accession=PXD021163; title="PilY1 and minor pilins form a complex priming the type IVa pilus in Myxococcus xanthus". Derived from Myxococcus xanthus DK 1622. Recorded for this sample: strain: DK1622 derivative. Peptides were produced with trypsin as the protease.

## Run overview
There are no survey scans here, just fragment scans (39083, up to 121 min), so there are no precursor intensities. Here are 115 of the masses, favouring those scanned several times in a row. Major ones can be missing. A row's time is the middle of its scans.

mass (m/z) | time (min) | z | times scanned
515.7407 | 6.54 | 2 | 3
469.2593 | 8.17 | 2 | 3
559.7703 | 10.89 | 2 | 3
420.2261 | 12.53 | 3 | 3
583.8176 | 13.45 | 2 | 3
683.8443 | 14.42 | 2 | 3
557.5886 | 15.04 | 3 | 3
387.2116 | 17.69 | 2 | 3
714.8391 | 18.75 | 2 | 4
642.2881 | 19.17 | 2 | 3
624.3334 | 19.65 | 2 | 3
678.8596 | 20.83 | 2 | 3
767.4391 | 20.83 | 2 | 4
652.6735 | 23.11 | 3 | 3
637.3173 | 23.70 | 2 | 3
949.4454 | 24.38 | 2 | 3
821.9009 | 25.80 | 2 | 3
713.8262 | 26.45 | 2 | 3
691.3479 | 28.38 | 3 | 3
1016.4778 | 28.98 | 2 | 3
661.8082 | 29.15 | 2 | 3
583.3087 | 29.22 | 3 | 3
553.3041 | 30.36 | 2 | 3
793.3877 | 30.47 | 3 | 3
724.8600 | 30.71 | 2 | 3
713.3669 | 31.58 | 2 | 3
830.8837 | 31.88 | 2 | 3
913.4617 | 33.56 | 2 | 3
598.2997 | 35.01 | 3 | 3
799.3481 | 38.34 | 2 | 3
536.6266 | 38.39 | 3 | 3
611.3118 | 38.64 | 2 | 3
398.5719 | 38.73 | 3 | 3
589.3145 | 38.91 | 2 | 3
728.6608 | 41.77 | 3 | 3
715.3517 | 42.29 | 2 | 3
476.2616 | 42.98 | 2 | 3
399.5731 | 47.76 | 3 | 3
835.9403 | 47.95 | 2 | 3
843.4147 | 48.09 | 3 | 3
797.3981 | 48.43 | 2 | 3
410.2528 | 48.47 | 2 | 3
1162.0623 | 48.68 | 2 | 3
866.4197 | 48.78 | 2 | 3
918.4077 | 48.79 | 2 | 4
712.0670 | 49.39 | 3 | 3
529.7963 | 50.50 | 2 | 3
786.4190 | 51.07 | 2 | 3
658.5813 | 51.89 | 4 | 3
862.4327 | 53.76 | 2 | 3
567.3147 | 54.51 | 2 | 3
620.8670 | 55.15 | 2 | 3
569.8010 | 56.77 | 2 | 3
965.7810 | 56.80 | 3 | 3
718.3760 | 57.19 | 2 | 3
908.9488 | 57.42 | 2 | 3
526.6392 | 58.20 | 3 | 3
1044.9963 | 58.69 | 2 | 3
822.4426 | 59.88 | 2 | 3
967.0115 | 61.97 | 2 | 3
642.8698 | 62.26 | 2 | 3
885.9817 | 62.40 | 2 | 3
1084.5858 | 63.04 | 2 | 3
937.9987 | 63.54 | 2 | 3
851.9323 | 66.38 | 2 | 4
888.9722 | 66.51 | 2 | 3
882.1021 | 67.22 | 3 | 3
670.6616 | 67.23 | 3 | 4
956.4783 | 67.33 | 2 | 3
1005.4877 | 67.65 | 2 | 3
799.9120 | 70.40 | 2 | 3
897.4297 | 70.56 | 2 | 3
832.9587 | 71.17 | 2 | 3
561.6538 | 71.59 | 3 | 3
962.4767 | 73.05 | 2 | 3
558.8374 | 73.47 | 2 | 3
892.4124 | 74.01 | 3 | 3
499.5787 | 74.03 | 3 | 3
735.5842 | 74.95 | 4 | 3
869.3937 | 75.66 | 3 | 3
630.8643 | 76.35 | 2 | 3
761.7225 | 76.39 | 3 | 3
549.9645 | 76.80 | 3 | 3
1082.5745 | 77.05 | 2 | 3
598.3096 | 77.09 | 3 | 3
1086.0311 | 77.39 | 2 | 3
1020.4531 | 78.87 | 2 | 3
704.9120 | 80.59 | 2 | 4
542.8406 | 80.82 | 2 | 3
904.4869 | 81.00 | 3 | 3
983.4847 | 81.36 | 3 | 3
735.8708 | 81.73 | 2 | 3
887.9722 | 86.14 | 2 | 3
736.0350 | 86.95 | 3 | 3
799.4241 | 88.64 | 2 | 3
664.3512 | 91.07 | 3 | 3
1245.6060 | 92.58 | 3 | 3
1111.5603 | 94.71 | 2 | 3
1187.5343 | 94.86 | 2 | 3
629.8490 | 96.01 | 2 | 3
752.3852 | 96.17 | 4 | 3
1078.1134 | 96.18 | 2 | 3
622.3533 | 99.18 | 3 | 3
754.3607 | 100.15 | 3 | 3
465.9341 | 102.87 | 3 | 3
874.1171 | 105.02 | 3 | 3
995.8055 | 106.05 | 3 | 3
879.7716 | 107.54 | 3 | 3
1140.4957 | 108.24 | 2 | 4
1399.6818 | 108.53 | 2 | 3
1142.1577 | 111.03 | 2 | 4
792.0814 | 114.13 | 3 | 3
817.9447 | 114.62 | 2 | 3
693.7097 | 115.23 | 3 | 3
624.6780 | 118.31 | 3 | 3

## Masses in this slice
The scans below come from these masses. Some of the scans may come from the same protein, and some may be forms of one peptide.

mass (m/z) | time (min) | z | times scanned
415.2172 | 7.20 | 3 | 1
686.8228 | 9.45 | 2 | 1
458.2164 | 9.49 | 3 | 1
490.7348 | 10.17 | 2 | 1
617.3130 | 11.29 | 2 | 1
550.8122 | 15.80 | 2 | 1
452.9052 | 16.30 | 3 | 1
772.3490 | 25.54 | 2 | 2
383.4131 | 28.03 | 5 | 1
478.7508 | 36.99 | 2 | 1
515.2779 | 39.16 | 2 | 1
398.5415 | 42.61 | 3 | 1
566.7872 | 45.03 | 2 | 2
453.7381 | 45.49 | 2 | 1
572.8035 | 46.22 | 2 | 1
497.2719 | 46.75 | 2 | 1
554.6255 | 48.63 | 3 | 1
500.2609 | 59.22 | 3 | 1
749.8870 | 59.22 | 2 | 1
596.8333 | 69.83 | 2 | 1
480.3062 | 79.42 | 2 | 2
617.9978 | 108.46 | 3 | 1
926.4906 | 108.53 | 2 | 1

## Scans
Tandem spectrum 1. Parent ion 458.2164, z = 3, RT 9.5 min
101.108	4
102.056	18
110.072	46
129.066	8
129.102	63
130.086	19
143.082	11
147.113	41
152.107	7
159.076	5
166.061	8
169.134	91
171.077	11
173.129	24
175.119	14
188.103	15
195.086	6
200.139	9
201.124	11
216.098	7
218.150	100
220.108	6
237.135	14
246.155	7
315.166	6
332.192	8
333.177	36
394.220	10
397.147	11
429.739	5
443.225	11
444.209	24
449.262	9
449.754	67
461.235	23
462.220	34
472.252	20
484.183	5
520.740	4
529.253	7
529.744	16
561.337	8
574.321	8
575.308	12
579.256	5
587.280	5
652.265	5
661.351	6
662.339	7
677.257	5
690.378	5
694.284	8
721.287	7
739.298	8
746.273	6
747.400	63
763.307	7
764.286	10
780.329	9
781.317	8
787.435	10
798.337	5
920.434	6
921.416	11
Possible peptides:
* QDGEREPVEGEK [90%]
From: Lipoprotein (BHS09_33125, A0AAE6KVF1)
Ions assigned:
101.11	immonium K
102.06	immonium E
129.10	y1-H2O
130.09	y1-NH3
147.11	y1
216.10	a2
315.17	y3-H2O
333.18	y3
444.21	y4-H2O
462.22	y4
472.25	y8 2+
520.74	b9 2+
Probable second peptide in the scan: NTVHGSDSLENAK/3 at m/z 457.89, with y2 218.15, y3 332.19, y4 461.24, y5 574.32, y6 661.35, b8 798.34, y9 920.43

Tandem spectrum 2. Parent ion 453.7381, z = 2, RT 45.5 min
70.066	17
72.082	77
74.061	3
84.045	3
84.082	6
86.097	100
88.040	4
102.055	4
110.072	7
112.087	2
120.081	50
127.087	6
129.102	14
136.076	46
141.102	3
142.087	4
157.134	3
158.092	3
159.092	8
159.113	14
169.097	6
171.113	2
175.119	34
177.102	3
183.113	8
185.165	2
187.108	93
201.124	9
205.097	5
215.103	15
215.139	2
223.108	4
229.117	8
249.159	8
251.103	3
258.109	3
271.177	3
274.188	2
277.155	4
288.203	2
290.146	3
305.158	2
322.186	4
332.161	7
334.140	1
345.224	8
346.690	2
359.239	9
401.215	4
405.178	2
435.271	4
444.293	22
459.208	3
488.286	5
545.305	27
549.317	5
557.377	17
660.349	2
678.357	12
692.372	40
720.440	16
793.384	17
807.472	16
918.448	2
Possible peptides:
* DVFGEAIR [99%]
From: Dipeptidyl-peptidase (MXAN_2498, Q1D9F6)
Ions assigned:
72.08	immonium V
84.05	immonium E-H2O
86.10	immonium L/I
88.04	a1
102.06	immonium E
112.09	immonium R-NH3
120.08	immonium F
158.09	y1-NH3
175.12	y1
177.10	FG-CO internal
187.11	a2
205.10	FG internal
215.10	b2
258.11	GEA internal
271.18	y2-NH3
288.20	y2
334.14	FGE internal
346.69	y6 2+
359.24	y3
405.18	FGEA internal
488.29	y4
545.31	y5
692.37	y6

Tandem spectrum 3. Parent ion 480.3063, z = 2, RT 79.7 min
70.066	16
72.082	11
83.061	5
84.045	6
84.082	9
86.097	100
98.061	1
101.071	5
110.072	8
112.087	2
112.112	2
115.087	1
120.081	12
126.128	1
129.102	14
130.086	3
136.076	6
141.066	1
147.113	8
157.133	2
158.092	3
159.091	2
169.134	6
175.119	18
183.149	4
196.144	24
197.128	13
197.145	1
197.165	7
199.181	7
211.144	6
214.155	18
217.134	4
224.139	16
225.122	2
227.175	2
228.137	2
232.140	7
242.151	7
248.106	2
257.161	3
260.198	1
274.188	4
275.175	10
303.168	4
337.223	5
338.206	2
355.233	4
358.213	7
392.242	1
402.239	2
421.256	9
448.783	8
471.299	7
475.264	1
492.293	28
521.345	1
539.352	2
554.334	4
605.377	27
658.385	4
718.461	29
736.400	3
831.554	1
Possible peptides:
* QLLLAFVR [99%]
From: Dipeptidyl-peptidase (MXAN_2498, Q1D9F6)
Ions assigned:
72.08	immonium V
84.05	immonium Q-NH3
86.10	immonium L/I
101.07	a1
112.09	immonium R-NH3
120.08	immonium F
158.09	y1-NH3
175.12	y1
199.18	LL-CO internal
214.16	a2
224.14	b2-H2O
225.12	b2-NH3
227.18	LL internal
242.15	b2
257.16	y2-NH3
274.19	y2
337.22	b3-H2O
338.21	b3-NH3
355.23	b3
421.26	y3
471.30	precursor-H2O 2+
475.26	y4-NH3
492.29	y4
521.35	b5-H2O
539.35	b5
605.38	y5
718.46	y6

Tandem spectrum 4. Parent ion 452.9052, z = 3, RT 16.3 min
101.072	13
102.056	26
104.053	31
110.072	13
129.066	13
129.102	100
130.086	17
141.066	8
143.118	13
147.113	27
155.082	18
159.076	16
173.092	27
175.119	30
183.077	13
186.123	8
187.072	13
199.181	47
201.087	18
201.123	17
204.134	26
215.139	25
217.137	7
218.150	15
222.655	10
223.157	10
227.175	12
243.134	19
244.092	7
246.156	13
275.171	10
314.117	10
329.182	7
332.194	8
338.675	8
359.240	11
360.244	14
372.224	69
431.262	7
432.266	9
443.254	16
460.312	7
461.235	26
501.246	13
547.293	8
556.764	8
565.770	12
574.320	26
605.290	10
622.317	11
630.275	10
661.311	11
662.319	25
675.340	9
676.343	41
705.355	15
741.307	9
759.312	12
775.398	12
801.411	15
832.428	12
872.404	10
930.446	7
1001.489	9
Possible peptides:
* ILEAEGEKDPAGK [99%]
From: Dipeptidyl-peptidase (MXAN_2498, Q1D9F6)
Ions assigned:
102.06	immonium E
129.10	y1-H2O
130.09	y1-NH3
147.11	y1
186.12	y2-H2O
199.18	a2
204.13	y2
227.18	b2
275.17	y3
372.22	y4
501.25	y10 2+
556.76	y11-H2O 2+
565.77	y11 2+
622.32	y12 2+
801.41	y8
930.45	y9
1001.49	y10

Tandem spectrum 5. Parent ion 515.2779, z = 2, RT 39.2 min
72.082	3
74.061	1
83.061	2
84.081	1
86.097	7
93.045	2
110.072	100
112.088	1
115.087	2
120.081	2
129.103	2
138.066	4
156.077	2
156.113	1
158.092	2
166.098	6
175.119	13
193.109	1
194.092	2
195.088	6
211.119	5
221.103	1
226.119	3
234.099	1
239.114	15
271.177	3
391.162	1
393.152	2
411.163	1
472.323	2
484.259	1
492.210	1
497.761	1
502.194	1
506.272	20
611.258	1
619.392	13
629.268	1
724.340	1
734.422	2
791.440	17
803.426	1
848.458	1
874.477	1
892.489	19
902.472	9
Possible peptides:
* HTGDFAILR [99%]
From: Dipeptidyl-peptidase (MXAN_2498, Q1D9F6)
Ions assigned:
74.06	immonium T
86.10	immonium L/I
110.07	immonium H
112.09	immonium R-NH3
120.08	immonium F
158.09	y1-NH3
175.12	y1
211.12	a2
221.10	b2-H2O
239.11	b2
271.18	y2-NH3
391.16	GDFA internal
393.15	b4-H2O
411.16	b4
472.32	y4
506.27	precursor-H2O 2+
611.26	b6-H2O
619.39	y5
629.27	b6
724.34	b7-H2O
734.42	y6
791.44	y7
874.48	y8-H2O
892.49	y8

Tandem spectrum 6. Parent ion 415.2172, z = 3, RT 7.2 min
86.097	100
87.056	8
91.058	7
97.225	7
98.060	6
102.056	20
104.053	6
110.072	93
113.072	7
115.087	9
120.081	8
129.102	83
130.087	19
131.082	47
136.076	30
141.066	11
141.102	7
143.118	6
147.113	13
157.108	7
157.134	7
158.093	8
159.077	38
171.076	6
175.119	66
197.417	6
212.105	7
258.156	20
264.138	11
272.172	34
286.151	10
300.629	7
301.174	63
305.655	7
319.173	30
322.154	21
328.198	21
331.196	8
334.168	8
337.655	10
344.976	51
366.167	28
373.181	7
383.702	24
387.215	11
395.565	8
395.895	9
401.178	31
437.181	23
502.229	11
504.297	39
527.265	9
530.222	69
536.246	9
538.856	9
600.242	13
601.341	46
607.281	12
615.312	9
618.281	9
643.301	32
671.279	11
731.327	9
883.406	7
Possible peptides:
* REDELPGKGSR [99%]
From: Dipeptidyl-peptidase (MXAN_2498, Q1D9F6)
Ions assigned:
86.10	immonium L/I
102.06	immonium E
157.11	y1-H2O
158.09	y1-NH3
175.12	y1
258.16	a2
286.15	b2
301.17	y6 2+
319.17	y3
322.15	b5 2+
373.18	a3
401.18	b3
502.23	a4
530.22	b4
601.34	y6
615.31	a5
643.30	b5

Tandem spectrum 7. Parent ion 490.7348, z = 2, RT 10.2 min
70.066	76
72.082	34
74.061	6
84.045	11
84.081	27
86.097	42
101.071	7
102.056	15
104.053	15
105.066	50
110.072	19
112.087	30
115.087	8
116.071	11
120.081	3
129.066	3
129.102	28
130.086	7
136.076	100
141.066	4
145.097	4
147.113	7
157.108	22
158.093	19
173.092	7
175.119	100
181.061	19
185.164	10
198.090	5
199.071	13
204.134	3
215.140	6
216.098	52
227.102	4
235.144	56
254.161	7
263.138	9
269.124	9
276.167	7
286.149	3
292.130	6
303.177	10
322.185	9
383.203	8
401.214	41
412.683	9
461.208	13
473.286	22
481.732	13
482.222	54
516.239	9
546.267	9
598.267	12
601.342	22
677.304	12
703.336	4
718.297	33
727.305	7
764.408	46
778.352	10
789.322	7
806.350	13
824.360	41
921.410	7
Possible peptides:
* RPEYMER [99%]
From: Dipeptidyl-peptidase (MXAN_2498, Q1D9F6)
Ions assigned:
70.07	immonium P
84.05	immonium E-H2O
102.06	immonium E
104.05	immonium M
112.09	immonium R-NH3
136.08	immonium Y
157.11	y1-H2O
158.09	y1-NH3
175.12	y1
254.16	b2
286.15	y2-H2O
383.20	b3
412.68	y6 2+
481.73	precursor-H2O 2+
482.22	precursor-NH3 2+
546.27	b4
598.27	y4
677.30	b5
727.31	y5
778.35	a6
789.32	b6-NH3
806.35	b6
824.36	y6

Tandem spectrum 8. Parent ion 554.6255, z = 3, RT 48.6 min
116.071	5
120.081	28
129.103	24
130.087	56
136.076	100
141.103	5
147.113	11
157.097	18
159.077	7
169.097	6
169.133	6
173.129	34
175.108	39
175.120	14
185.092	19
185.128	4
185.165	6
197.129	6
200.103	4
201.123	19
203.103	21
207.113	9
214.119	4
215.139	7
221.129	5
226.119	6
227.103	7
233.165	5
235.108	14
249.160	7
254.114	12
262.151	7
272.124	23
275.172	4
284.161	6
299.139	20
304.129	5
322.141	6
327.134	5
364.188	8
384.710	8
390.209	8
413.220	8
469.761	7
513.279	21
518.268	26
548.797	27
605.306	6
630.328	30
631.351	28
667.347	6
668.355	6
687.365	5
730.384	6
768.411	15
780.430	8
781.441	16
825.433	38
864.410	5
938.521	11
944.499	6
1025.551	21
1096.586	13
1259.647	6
Possible peptides:
* TTSLYASLGHIQQSR [99%]
From: Type II secretion system protein, GspE family (MXAN_7176, Q1CWD4)
Ions assigned:
136.08	immonium Y
159.08	AS internal
173.13	SL-CO internal
175.11	a2
175.12	y1
185.09	b2-H2O
201.12	SL internal
203.10	b2
207.11	YA-CO internal
235.11	YA internal
262.15	y2
272.12	b3-H2O
304.13	YAS-H2O internal
322.14	YAS internal
364.19	SLY internal
384.71	y6 2+
390.21	y3
413.22	y7 2+
469.76	y8 2+
513.28	y9 2+
518.27	y4
548.80	y10 2+
630.33	y11 2+
631.35	y5
730.38	y13 2+
768.41	y6
825.43	y7
938.52	y8
1025.55	y9
1096.59	y10
1259.65	y11

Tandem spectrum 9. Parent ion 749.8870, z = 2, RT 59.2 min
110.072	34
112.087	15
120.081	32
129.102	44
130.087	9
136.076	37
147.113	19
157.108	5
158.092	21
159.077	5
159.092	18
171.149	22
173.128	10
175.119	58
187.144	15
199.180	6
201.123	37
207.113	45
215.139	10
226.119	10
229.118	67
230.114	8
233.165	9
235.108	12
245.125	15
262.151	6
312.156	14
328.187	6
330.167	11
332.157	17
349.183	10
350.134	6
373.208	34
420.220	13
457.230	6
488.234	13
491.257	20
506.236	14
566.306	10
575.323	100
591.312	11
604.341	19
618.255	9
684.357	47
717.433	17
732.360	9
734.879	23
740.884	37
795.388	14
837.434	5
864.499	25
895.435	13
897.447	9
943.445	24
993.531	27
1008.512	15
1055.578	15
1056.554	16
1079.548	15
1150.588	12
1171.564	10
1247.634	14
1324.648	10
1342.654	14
Possible peptides:
* SFDREFLLAASSR [99%]
From: Dipeptidyl-peptidase (MXAN_2498, Q1D9F6)
Ions assigned:
112.09	immonium R-NH3
120.08	immonium F
157.11	y1-H2O
158.09	y1-NH3
159.08	AS internal
175.12	y1
207.11	a2
230.11	AAS internal
235.11	b2
245.13	y2-NH3
262.15	y2
332.16	y3-NH3
349.18	y3
350.13	b3
420.22	y4
491.26	y5
506.24	b4
575.32	y10 2+
604.34	y6
618.26	b5-NH3
740.88	precursor-H2O 2+
864.50	y8
895.44	b7
993.53	y9
1008.51	b8
1079.55	b9
1150.59	b10
1247.63	y11-NH3
1324.65	b12

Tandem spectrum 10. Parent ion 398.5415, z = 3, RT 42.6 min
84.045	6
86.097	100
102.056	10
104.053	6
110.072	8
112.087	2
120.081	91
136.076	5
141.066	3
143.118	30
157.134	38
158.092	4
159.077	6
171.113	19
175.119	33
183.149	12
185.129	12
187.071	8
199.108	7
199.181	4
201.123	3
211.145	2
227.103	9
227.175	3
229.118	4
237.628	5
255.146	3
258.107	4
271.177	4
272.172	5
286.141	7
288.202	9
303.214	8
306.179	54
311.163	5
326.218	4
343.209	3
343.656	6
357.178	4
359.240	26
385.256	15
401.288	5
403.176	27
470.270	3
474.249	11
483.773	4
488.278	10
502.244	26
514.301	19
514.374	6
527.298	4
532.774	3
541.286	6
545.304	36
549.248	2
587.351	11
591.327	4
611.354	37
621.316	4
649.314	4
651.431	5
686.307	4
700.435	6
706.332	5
Compared with scan 2, this peptide measures about 287.14 Da heavier. Shared peaks include that scan's y1, y2, y3, y4 and y5. Shifted by that mass: scan 2's b2 to 502.24 (b4 here).
Possible peptides:
* MRDVFGEAIR [99%]
From: Dipeptidyl-peptidase (MXAN_2498, Q1D9F6)
Ions assigned:
84.05	immonium E-H2O
86.10	immonium L/I
102.06	immonium E
104.05	immonium M
112.09	immonium R-NH3
120.08	immonium F
157.13	AI-CO internal
158.09	y1-NH3
159.08	GE-CO internal
175.12	y1
185.13	AI internal
187.07	GE internal
258.11	GEA internal
271.18	y2-NH3
288.20	y2
359.24	y3
403.18	b3
470.27	y4-H2O
474.25	a4
488.28	y4
502.24	b4
527.30	y5-H2O
545.30	y5
621.32	a5
649.31	b5
706.33	b6
Probable second peptide in the scan: LDGEEHLILR/3 at m/z 398.89, with b2 229.12, b3 286.14, y3 401.29, y4 514.37, y5 651.43

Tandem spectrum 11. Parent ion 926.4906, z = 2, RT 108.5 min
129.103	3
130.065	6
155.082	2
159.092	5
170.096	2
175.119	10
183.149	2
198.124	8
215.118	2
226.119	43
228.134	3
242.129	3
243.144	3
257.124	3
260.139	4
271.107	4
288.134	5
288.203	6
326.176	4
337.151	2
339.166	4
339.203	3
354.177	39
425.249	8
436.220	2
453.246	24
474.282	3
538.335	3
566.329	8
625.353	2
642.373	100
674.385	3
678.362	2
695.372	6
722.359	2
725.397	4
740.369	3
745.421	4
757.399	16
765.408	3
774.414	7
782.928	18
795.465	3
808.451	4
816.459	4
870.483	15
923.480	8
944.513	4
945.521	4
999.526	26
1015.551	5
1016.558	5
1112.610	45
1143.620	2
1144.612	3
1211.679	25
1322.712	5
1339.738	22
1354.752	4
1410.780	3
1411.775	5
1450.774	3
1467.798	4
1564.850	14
Possible peptides:
* WTPQQVLELDPAWLR [99%]
From: Dipeptidyl-peptidase (MXAN_2498, Q1D9F6)
Ions assigned:
159.09	immonium W
175.12	y1
198.12	PQ-CO internal
226.12	PQ internal
228.13	QV internal
257.12	QQ internal
260.14	a2
288.13	b2
288.20	y2
354.18	PQQ internal
453.25	PQQV internal
474.28	y3
566.33	PQQVL internal
642.37	y5
695.37	PQQVLE internal
722.36	b6-H2O
725.40	y12-H2O 2+
740.37	b6
757.40	y6
774.41	y13-NH3 2+
782.93	y13 2+
870.48	y7
999.53	y8
1112.61	y9
1211.68	y10
1322.71	y11-NH3
1339.74	y11
1450.77	y12-NH3
1467.80	y12
1564.85	y13

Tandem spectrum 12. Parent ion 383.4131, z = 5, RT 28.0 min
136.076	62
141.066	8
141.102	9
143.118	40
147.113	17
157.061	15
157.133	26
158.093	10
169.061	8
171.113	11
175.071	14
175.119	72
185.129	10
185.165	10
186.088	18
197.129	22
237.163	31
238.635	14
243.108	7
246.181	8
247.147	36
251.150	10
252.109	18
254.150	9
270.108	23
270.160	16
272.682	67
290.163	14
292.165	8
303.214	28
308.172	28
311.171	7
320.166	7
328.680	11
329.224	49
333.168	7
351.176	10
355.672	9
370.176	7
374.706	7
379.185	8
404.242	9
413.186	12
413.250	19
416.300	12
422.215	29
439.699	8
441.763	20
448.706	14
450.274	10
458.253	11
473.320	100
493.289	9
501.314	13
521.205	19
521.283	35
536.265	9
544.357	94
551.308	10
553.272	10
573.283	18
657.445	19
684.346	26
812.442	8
Possible peptides:
* GLHNVYKN(+0.98)SGGQLAGLKR [95%]
From: Dipeptidyl-peptidase (MXAN_2498, Q1D9F6)
Ions assigned:
136.08	immonium Y
143.12	a2
157.13	LA-CO internal
158.09	y1-NH3
171.11	b2
175.12	y1
185.13	LA internal
186.09	GQ internal
237.16	y4 2+
243.11	GGQ internal
251.15	LH internal
252.11	HN internal
272.68	y5 2+
290.16	b3-H2O
292.17	YK internal
303.21	y2
308.17	b3
329.22	y6 2+
351.18	HNV internal
413.25	y8-NH3 2+
416.30	y3
422.22	b4
441.76	y9-NH3 2+
450.27	y9 2+
473.32	y4
493.29	a5
521.28	b5
536.27	b10 2+
544.36	y5
551.31	y11 2+
657.45	y6
684.35	b6
812.44	b7

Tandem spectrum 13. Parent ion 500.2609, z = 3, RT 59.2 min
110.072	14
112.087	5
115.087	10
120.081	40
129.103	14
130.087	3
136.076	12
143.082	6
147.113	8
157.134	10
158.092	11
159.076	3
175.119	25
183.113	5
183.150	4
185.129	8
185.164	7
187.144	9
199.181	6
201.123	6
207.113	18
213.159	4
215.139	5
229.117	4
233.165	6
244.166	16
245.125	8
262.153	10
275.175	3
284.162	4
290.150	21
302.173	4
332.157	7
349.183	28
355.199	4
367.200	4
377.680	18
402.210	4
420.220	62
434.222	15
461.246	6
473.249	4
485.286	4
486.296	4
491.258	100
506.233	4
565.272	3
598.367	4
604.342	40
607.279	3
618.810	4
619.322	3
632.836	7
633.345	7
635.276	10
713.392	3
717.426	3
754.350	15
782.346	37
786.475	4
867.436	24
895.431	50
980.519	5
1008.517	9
The same neutral mass as scan 9, in a different charge state and at about the same time. Recurring here: that scan's b7, b8, y1, y2, y3, y4, y5 and y6.
Possible peptides:
* SFDREFLLAASSR [99%]
From: Dipeptidyl-peptidase (MXAN_2498, Q1D9F6)
Ions assigned:
112.09	immonium R-NH3
115.09	AA-CO internal
120.08	immonium F
143.08	AA internal
157.13	LA-CO internal
158.09	y1-NH3
159.08	AS internal
175.12	y1
185.13	LA internal
207.11	a2
245.13	y2-NH3
262.15	y2
332.16	y3-NH3
349.18	y3
402.21	y4-H2O
420.22	y4
473.25	y5-H2O
491.26	y5
506.23	b4
604.34	y6
607.28	a5
632.84	y11 2+
635.28	b5
717.43	y7
754.35	a6
782.35	b6
867.44	a7
895.43	b7
980.52	a8
1008.52	b8

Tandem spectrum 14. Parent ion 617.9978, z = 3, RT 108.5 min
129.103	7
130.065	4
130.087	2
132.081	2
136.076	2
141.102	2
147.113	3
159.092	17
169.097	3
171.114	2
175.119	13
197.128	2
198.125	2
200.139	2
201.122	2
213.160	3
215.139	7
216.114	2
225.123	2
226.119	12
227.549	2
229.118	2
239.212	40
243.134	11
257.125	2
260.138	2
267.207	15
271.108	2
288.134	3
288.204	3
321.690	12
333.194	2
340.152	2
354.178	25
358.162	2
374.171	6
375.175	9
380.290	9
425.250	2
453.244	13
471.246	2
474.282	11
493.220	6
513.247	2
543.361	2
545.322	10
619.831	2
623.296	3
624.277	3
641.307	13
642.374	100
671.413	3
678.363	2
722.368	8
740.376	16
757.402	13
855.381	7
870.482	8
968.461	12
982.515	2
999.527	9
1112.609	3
The same neutral mass as scan 11, in a different charge state and at about the same time. The peaks in common include scan 11's y1, y2, y3, y5, y6, y7, y8 and y9.
Possible peptides:
* WTPQQVLELDPAWLR [99%]
From: Dipeptidyl-peptidase (MXAN_2498, Q1D9F6)
Ions assigned:
141.10	PA-CO internal
159.09	immonium W
169.10	PA internal
175.12	y1
198.13	PQ-CO internal
201.12	LD-CO internal
213.16	VL internal
215.14	LE-CO internal
225.12	LE-H2O internal
226.12	PQ internal
229.12	LD internal
243.13	LE internal
257.13	QQ internal
260.14	a2
288.13	b2
288.20	y2
321.69	y5 2+
340.15	ELD-H2O internal
354.18	PQQ internal
358.16	ELD internal
453.24	PQQV internal
471.25	LELD internal
474.28	y3
513.25	b4
545.32	y4
623.30	b5-H2O
624.28	b5-NH3
641.31	b5
642.37	y5
722.37	b6-H2O
740.38	b6
757.40	y6
870.48	y7
999.53	y8
1112.61	y9

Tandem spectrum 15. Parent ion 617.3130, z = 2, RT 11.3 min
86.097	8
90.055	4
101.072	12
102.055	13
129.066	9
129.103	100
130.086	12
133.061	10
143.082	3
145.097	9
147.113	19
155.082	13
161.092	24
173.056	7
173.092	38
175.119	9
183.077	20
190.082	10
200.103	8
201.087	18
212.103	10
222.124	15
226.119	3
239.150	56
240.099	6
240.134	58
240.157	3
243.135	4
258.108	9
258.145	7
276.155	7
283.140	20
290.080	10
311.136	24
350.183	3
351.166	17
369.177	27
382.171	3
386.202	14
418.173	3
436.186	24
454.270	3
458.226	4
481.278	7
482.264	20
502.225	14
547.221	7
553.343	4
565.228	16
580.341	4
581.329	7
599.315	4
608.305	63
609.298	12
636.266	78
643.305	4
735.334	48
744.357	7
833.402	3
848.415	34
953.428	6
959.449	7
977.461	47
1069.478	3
Possible peptides:
* QKELVAEC(+57.02)EK [99%]
From: Dipeptidyl-peptidase (MXAN_2498, Q1D9F6)
Ions assigned:
86.10	immonium L/I
101.07	a1
102.06	immonium E
129.10	y1-H2O
130.09	y1-NH3
147.11	y1
173.09	AE-CO internal
183.08	AE-H2O internal
201.09	AE internal
239.15	b2-H2O
240.13	b2-NH3
243.14	EL internal
258.15	y2-H2O
276.16	y2
290.08	EC(+57.02) internal
369.18	b3-NH3
386.20	b3
418.17	y3-H2O
436.19	y3
481.28	b4-H2O
482.26	b4-NH3
547.22	y4-H2O
565.23	y4
580.34	b5-H2O
581.33	b5-NH3
608.31	precursor-H2O 2+
636.27	y5
735.33	y6
848.42	y7
959.45	y8-H2O
977.46	y8

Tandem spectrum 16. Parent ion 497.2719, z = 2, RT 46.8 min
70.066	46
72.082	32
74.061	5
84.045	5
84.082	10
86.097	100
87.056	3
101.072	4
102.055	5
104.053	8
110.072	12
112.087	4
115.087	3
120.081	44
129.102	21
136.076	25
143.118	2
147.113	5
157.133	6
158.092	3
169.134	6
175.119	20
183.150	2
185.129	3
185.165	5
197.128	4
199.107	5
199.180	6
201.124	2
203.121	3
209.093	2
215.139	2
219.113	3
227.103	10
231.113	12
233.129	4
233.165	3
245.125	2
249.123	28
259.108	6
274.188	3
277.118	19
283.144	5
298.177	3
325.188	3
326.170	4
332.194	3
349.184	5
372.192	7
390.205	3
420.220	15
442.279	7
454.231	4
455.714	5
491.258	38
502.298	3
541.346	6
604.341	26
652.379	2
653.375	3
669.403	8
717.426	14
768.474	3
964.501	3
Compared with scan 9, the neutral mass is about 505.23 Da lighter. The peaks in common include scan 9's y1, y3, y4, y5 and y6. Shifted by that mass: that scan's b7 to 390.21 (b3 here).
Possible peptides:
* EFLLAASSR [99%]
From: Dipeptidyl-peptidase (MXAN_2498, Q1D9F6)
Ions assigned:
84.05	immonium E-H2O
86.10	immonium L/I
102.06	a1
112.09	immonium R-NH3
120.08	immonium F
157.13	LA-CO internal
158.09	y1-NH3
175.12	y1
185.13	LA internal
245.13	y2-NH3
249.12	a2
259.11	b2-H2O
277.12	b2
349.18	y3
372.19	b3-H2O
390.21	b3
420.22	y4
491.26	y5
604.34	y6
717.43	y7

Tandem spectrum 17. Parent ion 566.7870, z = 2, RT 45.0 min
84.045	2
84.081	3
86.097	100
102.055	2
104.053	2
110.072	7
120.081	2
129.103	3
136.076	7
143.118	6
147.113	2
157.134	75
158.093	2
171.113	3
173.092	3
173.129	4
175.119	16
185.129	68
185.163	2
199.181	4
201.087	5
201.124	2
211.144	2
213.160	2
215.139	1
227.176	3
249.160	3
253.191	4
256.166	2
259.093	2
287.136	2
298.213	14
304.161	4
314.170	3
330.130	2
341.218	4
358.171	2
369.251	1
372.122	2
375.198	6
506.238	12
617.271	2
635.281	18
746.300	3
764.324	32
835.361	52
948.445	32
Possible peptides:
* ALLAEEMAER [99%]
From: Dipeptidyl-peptidase (MXAN_2498, Q1D9F6)
Ions assigned:
84.05	immonium E-H2O
86.10	immonium L/I
102.06	immonium E
104.05	immonium M
157.13	a2
158.09	y1-NH3
173.09	AE-CO internal
175.12	y1
185.13	b2
199.18	LL-CO internal
201.09	AE internal
227.18	LL internal
259.09	EE internal
287.14	y2-NH3
298.21	b3
304.16	y2
314.17	LAE internal
330.13	AEE internal
358.17	y3-NH3
369.25	b4
375.20	y3
506.24	y4
617.27	y5-H2O
635.28	y5
764.32	y6
835.36	y7
948.45	y8

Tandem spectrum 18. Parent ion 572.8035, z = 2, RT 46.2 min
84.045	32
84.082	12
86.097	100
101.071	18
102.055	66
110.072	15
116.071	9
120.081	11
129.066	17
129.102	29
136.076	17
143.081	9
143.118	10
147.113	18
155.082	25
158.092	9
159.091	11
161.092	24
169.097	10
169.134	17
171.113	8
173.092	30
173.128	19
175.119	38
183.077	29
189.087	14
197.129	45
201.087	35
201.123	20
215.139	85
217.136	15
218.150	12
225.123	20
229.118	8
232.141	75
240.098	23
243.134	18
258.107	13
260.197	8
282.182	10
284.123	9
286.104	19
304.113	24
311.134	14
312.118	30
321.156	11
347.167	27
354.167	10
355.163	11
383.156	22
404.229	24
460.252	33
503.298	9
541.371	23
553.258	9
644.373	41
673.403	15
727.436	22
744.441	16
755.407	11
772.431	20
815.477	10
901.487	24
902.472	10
Possible peptides:
* EAEAAVAVWAK [99%]
From: Dipeptidyl-peptidase (MXAN_2498, Q1D9F6)
Ions assigned:
84.05	immonium E-H2O
84.08	immonium K-NH3
102.06	a1
129.10	y1-H2O
147.11	y1
159.09	immonium W
173.09	a2
183.08	b2-H2O
201.09	b2
201.12	y2-NH3
218.15	y2
312.12	b3-H2O
383.16	b4-H2O
404.23	y3
503.30	y4
553.26	b6-H2O
673.40	y6
744.44	y7
815.48	y8

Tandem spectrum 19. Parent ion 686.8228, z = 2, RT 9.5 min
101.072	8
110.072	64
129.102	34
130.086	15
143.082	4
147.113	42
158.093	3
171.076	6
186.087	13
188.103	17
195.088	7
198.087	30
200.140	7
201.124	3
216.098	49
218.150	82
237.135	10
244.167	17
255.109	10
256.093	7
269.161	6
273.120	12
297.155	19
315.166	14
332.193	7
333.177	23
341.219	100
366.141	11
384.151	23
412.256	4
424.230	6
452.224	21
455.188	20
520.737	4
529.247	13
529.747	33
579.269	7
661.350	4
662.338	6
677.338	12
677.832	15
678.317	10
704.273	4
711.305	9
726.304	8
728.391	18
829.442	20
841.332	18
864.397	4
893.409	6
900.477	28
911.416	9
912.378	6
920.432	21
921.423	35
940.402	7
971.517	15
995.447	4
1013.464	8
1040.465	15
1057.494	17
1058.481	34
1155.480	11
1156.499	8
The same neutral mass as scan 1, at another charge and at about the same time. Shared peaks include scan 1's b9 2+, y1 and y3.
Possible peptides:
* QDGEREPVEGEK [90%]
From: Lipoprotein (BHS09_33125, A0AAE6KVF1)
Ions assigned:
101.07	a1
129.10	y1-H2O
130.09	y1-NH3
147.11	y1
216.10	a2
273.12	a3
315.17	y3-H2O
333.18	y3
520.74	b9 2+
893.41	b8-H2O
911.42	b8
1040.47	b9
Probable second peptide in the scan: QGSQAATGASTAPPK/2 at m/z 686.35, with b2 186.09, y2 244.17, y3 341.22, y4 412.26, y8 728.39, y9 829.44, y10 900.48, y11 971.52

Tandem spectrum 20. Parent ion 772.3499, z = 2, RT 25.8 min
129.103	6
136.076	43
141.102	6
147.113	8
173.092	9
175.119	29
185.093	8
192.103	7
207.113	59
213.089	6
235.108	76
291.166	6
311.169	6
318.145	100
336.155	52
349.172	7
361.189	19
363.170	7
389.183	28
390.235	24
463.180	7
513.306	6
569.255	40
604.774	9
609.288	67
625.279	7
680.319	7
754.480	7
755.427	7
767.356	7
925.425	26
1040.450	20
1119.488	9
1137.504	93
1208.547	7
Possible peptides:
* AYTAPDGTSAPYSDK [99%]
From: Dipeptidyl-peptidase (MXAN_2498, Q1D9F6)
Ions assigned:
129.10	y1-H2O
136.08	immonium Y
147.11	y1
173.09	TA internal
185.09	PD-CO internal
207.11	a2
213.09	PD internal
235.11	b2
318.15	b3-H2O
336.16	b3
349.17	y3
389.18	b4-H2O
463.18	PYSD internal
569.26	y11 2+
604.77	y12 2+
609.29	y5
680.32	y6
767.36	y7
925.43	y9
1040.45	y10
1119.49	y11-H2O
1137.50	y11
1208.55	y12

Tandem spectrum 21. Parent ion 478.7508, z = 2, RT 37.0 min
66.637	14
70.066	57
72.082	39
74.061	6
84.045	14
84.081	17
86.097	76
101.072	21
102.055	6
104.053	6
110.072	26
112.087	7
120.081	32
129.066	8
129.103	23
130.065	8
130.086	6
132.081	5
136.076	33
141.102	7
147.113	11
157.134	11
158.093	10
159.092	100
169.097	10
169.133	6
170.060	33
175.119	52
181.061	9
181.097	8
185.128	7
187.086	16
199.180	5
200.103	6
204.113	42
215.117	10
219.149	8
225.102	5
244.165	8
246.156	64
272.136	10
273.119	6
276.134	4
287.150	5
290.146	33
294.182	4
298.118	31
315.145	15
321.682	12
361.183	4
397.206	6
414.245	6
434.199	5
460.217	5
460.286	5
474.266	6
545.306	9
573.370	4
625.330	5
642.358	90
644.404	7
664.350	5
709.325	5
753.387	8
Possible peptides:
* WQPALDAR [99%]
From: Dipeptidyl-peptidase (MXAN_2498, Q1D9F6)
Ions assigned:
70.07	immonium P
84.05	immonium Q-NH3
86.10	immonium L/I
101.07	immonium Q
112.09	immonium R-NH3
141.10	PA-CO internal
157.13	AL-CO internal
158.09	y1-NH3
159.09	immonium W
169.10	PA internal
175.12	y1
185.13	AL internal
246.16	y2
287.15	a2
298.12	b2-NH3
315.15	b2
321.68	y6 2+
361.18	y3
397.21	PALD internal
474.27	y4
545.31	y5
625.33	y6-NH3
642.36	y6
753.39	y7-NH3

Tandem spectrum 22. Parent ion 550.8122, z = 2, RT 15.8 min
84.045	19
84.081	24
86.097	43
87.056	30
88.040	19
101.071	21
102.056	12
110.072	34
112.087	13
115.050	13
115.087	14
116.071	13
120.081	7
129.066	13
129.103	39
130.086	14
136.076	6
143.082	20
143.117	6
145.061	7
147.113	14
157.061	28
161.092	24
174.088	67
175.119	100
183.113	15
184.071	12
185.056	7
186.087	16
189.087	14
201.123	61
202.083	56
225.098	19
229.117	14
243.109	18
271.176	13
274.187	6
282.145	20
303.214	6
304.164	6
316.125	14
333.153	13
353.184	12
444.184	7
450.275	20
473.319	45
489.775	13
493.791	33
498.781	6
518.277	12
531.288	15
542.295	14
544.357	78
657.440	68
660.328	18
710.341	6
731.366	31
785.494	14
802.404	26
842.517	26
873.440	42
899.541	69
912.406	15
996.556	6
Relative to scan 12, this peptide measures about 812.42 Da lighter. Shared peaks include that scan's y1, y2, y4, y5, y6 and y9 2+.
Possible peptides:
* NSGGQLAGLKR [99%]
From: Dipeptidyl-peptidase (MXAN_2498, Q1D9F6)
Ions assigned:
84.05	immonium Q-NH3
84.08	immonium K-NH3
86.10	immonium L/I
87.06	a1
101.07	immonium Q
112.09	immonium R-NH3
115.05	GG internal
129.07	AG internal
145.06	SG internal
174.09	a2
175.12	y1
184.07	b2-H2O
185.06	b2-NH3
186.09	GQ internal
202.08	b2
243.11	GGQ internal
303.21	y2
316.13	b4
444.18	b5
450.28	y9 2+
473.32	y4
493.79	y10 2+
542.30	precursor-NH3 2+
544.36	y5
657.44	y6
785.49	y7
842.52	y8
899.54	y9
Probable second peptide in the scan: EVAAAEQEVR/2 at m/z 551.28, with b2 229.12, y2 274.19, y4 531.29, y5 660.33, y6 731.37, y7 802.40, y8 873.44

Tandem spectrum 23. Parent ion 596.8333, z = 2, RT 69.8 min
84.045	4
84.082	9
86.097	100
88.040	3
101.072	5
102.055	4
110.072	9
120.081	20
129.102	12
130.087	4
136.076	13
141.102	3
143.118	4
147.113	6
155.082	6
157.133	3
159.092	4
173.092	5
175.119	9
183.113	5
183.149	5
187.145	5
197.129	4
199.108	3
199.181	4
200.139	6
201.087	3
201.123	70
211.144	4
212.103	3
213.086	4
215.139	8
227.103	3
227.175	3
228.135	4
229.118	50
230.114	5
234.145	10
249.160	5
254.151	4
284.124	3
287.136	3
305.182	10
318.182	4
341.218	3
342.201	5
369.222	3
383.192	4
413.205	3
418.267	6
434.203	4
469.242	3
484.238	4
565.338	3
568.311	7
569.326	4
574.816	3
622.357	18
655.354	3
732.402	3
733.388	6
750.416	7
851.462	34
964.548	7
Possible peptides:
* DLITQGFLASK [99%]
From: Dipeptidyl-peptidase (MXAN_2498, Q1D9F6)
Ions assigned:
84.05	immonium Q-NH3
84.08	immonium K-NH3
86.10	immonium L/I
88.04	a1
101.07	immonium Q
120.08	immonium F
129.10	y1-H2O
130.09	y1-NH3
147.11	y1
187.15	IT-CO internal
197.13	IT-H2O internal
199.18	LI-CO internal
201.12	a2
212.10	TQ-H2O internal
215.14	IT internal
227.18	LI internal
229.12	b2
230.11	TQ internal
234.15	y2
287.14	TQG internal
305.18	y3
318.18	GFL internal
342.20	b3
418.27	y4
434.20	TQGF internal
565.34	y5
622.36	y6
732.40	y7-H2O
733.39	y7-NH3
750.42	y7
851.46	y8
964.55	y9

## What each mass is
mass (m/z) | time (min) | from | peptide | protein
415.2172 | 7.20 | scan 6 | REDELPGKGSR | Dipeptidyl-peptidase (Q1D9F6)
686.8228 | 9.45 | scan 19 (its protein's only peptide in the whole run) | QDGEREPVEGEK | Lipoprotein (A0AAE6KVF1) (rests on one peptide)
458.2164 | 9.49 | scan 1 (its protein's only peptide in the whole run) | QDGEREPVEGEK | Lipoprotein (A0AAE6KVF1) (rests on one peptide)
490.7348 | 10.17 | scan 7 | RPEYMER | Dipeptidyl-peptidase (Q1D9F6)
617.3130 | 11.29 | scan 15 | QKELVAEC(+57.02)EK | Dipeptidyl-peptidase (Q1D9F6)
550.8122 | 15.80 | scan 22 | NSGGQLAGLKR | Dipeptidyl-peptidase (Q1D9F6)
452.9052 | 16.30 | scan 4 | ILEAEGEKDPAGK | Dipeptidyl-peptidase (Q1D9F6)
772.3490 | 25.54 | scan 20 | AYTAPDGTSAPYSDK | Dipeptidyl-peptidase (Q1D9F6)
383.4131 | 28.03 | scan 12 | GLHNVYKN(+0.98)SGGQLAGLKR | Dipeptidyl-peptidase (Q1D9F6)
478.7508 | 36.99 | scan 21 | WQPALDAR | Dipeptidyl-peptidase (Q1D9F6)
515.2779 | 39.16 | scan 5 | HTGDFAILR | Dipeptidyl-peptidase (Q1D9F6)
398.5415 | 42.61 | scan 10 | MRDVFGEAIR | Dipeptidyl-peptidase (Q1D9F6)
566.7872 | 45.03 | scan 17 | ALLAEEMAER | Dipeptidyl-peptidase (Q1D9F6)
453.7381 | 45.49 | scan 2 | DVFGEAIR | Dipeptidyl-peptidase (Q1D9F6)
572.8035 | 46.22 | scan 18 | EAEAAVAVWAK | Dipeptidyl-peptidase (Q1D9F6)
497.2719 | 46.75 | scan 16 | EFLLAASSR | Dipeptidyl-peptidase (Q1D9F6)
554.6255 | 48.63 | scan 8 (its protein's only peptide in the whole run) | TTSLYASLGHIQQSR | Type II secretion system protein, GspE family (Q1CWD4) (rests on one peptide)
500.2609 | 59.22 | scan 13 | SFDREFLLAASSR | Dipeptidyl-peptidase (Q1D9F6)
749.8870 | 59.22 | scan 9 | SFDREFLLAASSR | Dipeptidyl-peptidase (Q1D9F6)
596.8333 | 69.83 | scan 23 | DLITQGFLASK | Dipeptidyl-peptidase (Q1D9F6)
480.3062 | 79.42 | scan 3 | QLLLAFVR | Dipeptidyl-peptidase (Q1D9F6)
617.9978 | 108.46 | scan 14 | WTPQQVLELDPAWLR | Dipeptidyl-peptidase (Q1D9F6)
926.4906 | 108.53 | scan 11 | WTPQQVLELDPAWLR | Dipeptidyl-peptidase (Q1D9F6)

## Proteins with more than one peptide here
- Scans 2, 3, 4, 5, 6, 7, 9, 10, 11, 12, 13, 14, 15, 16, 17, 18, 20, 21, 22 and 23: 18 peptides of Dipeptidyl-peptidase (MXAN_2498, Q1D9F6). These scans cover residues 22-36, 97-118, 153-162, 215-238, 273-282, 290-312, 321-338, 347-357, 363-370, 383-395, 421-427 and 450-457 of its 725 residues.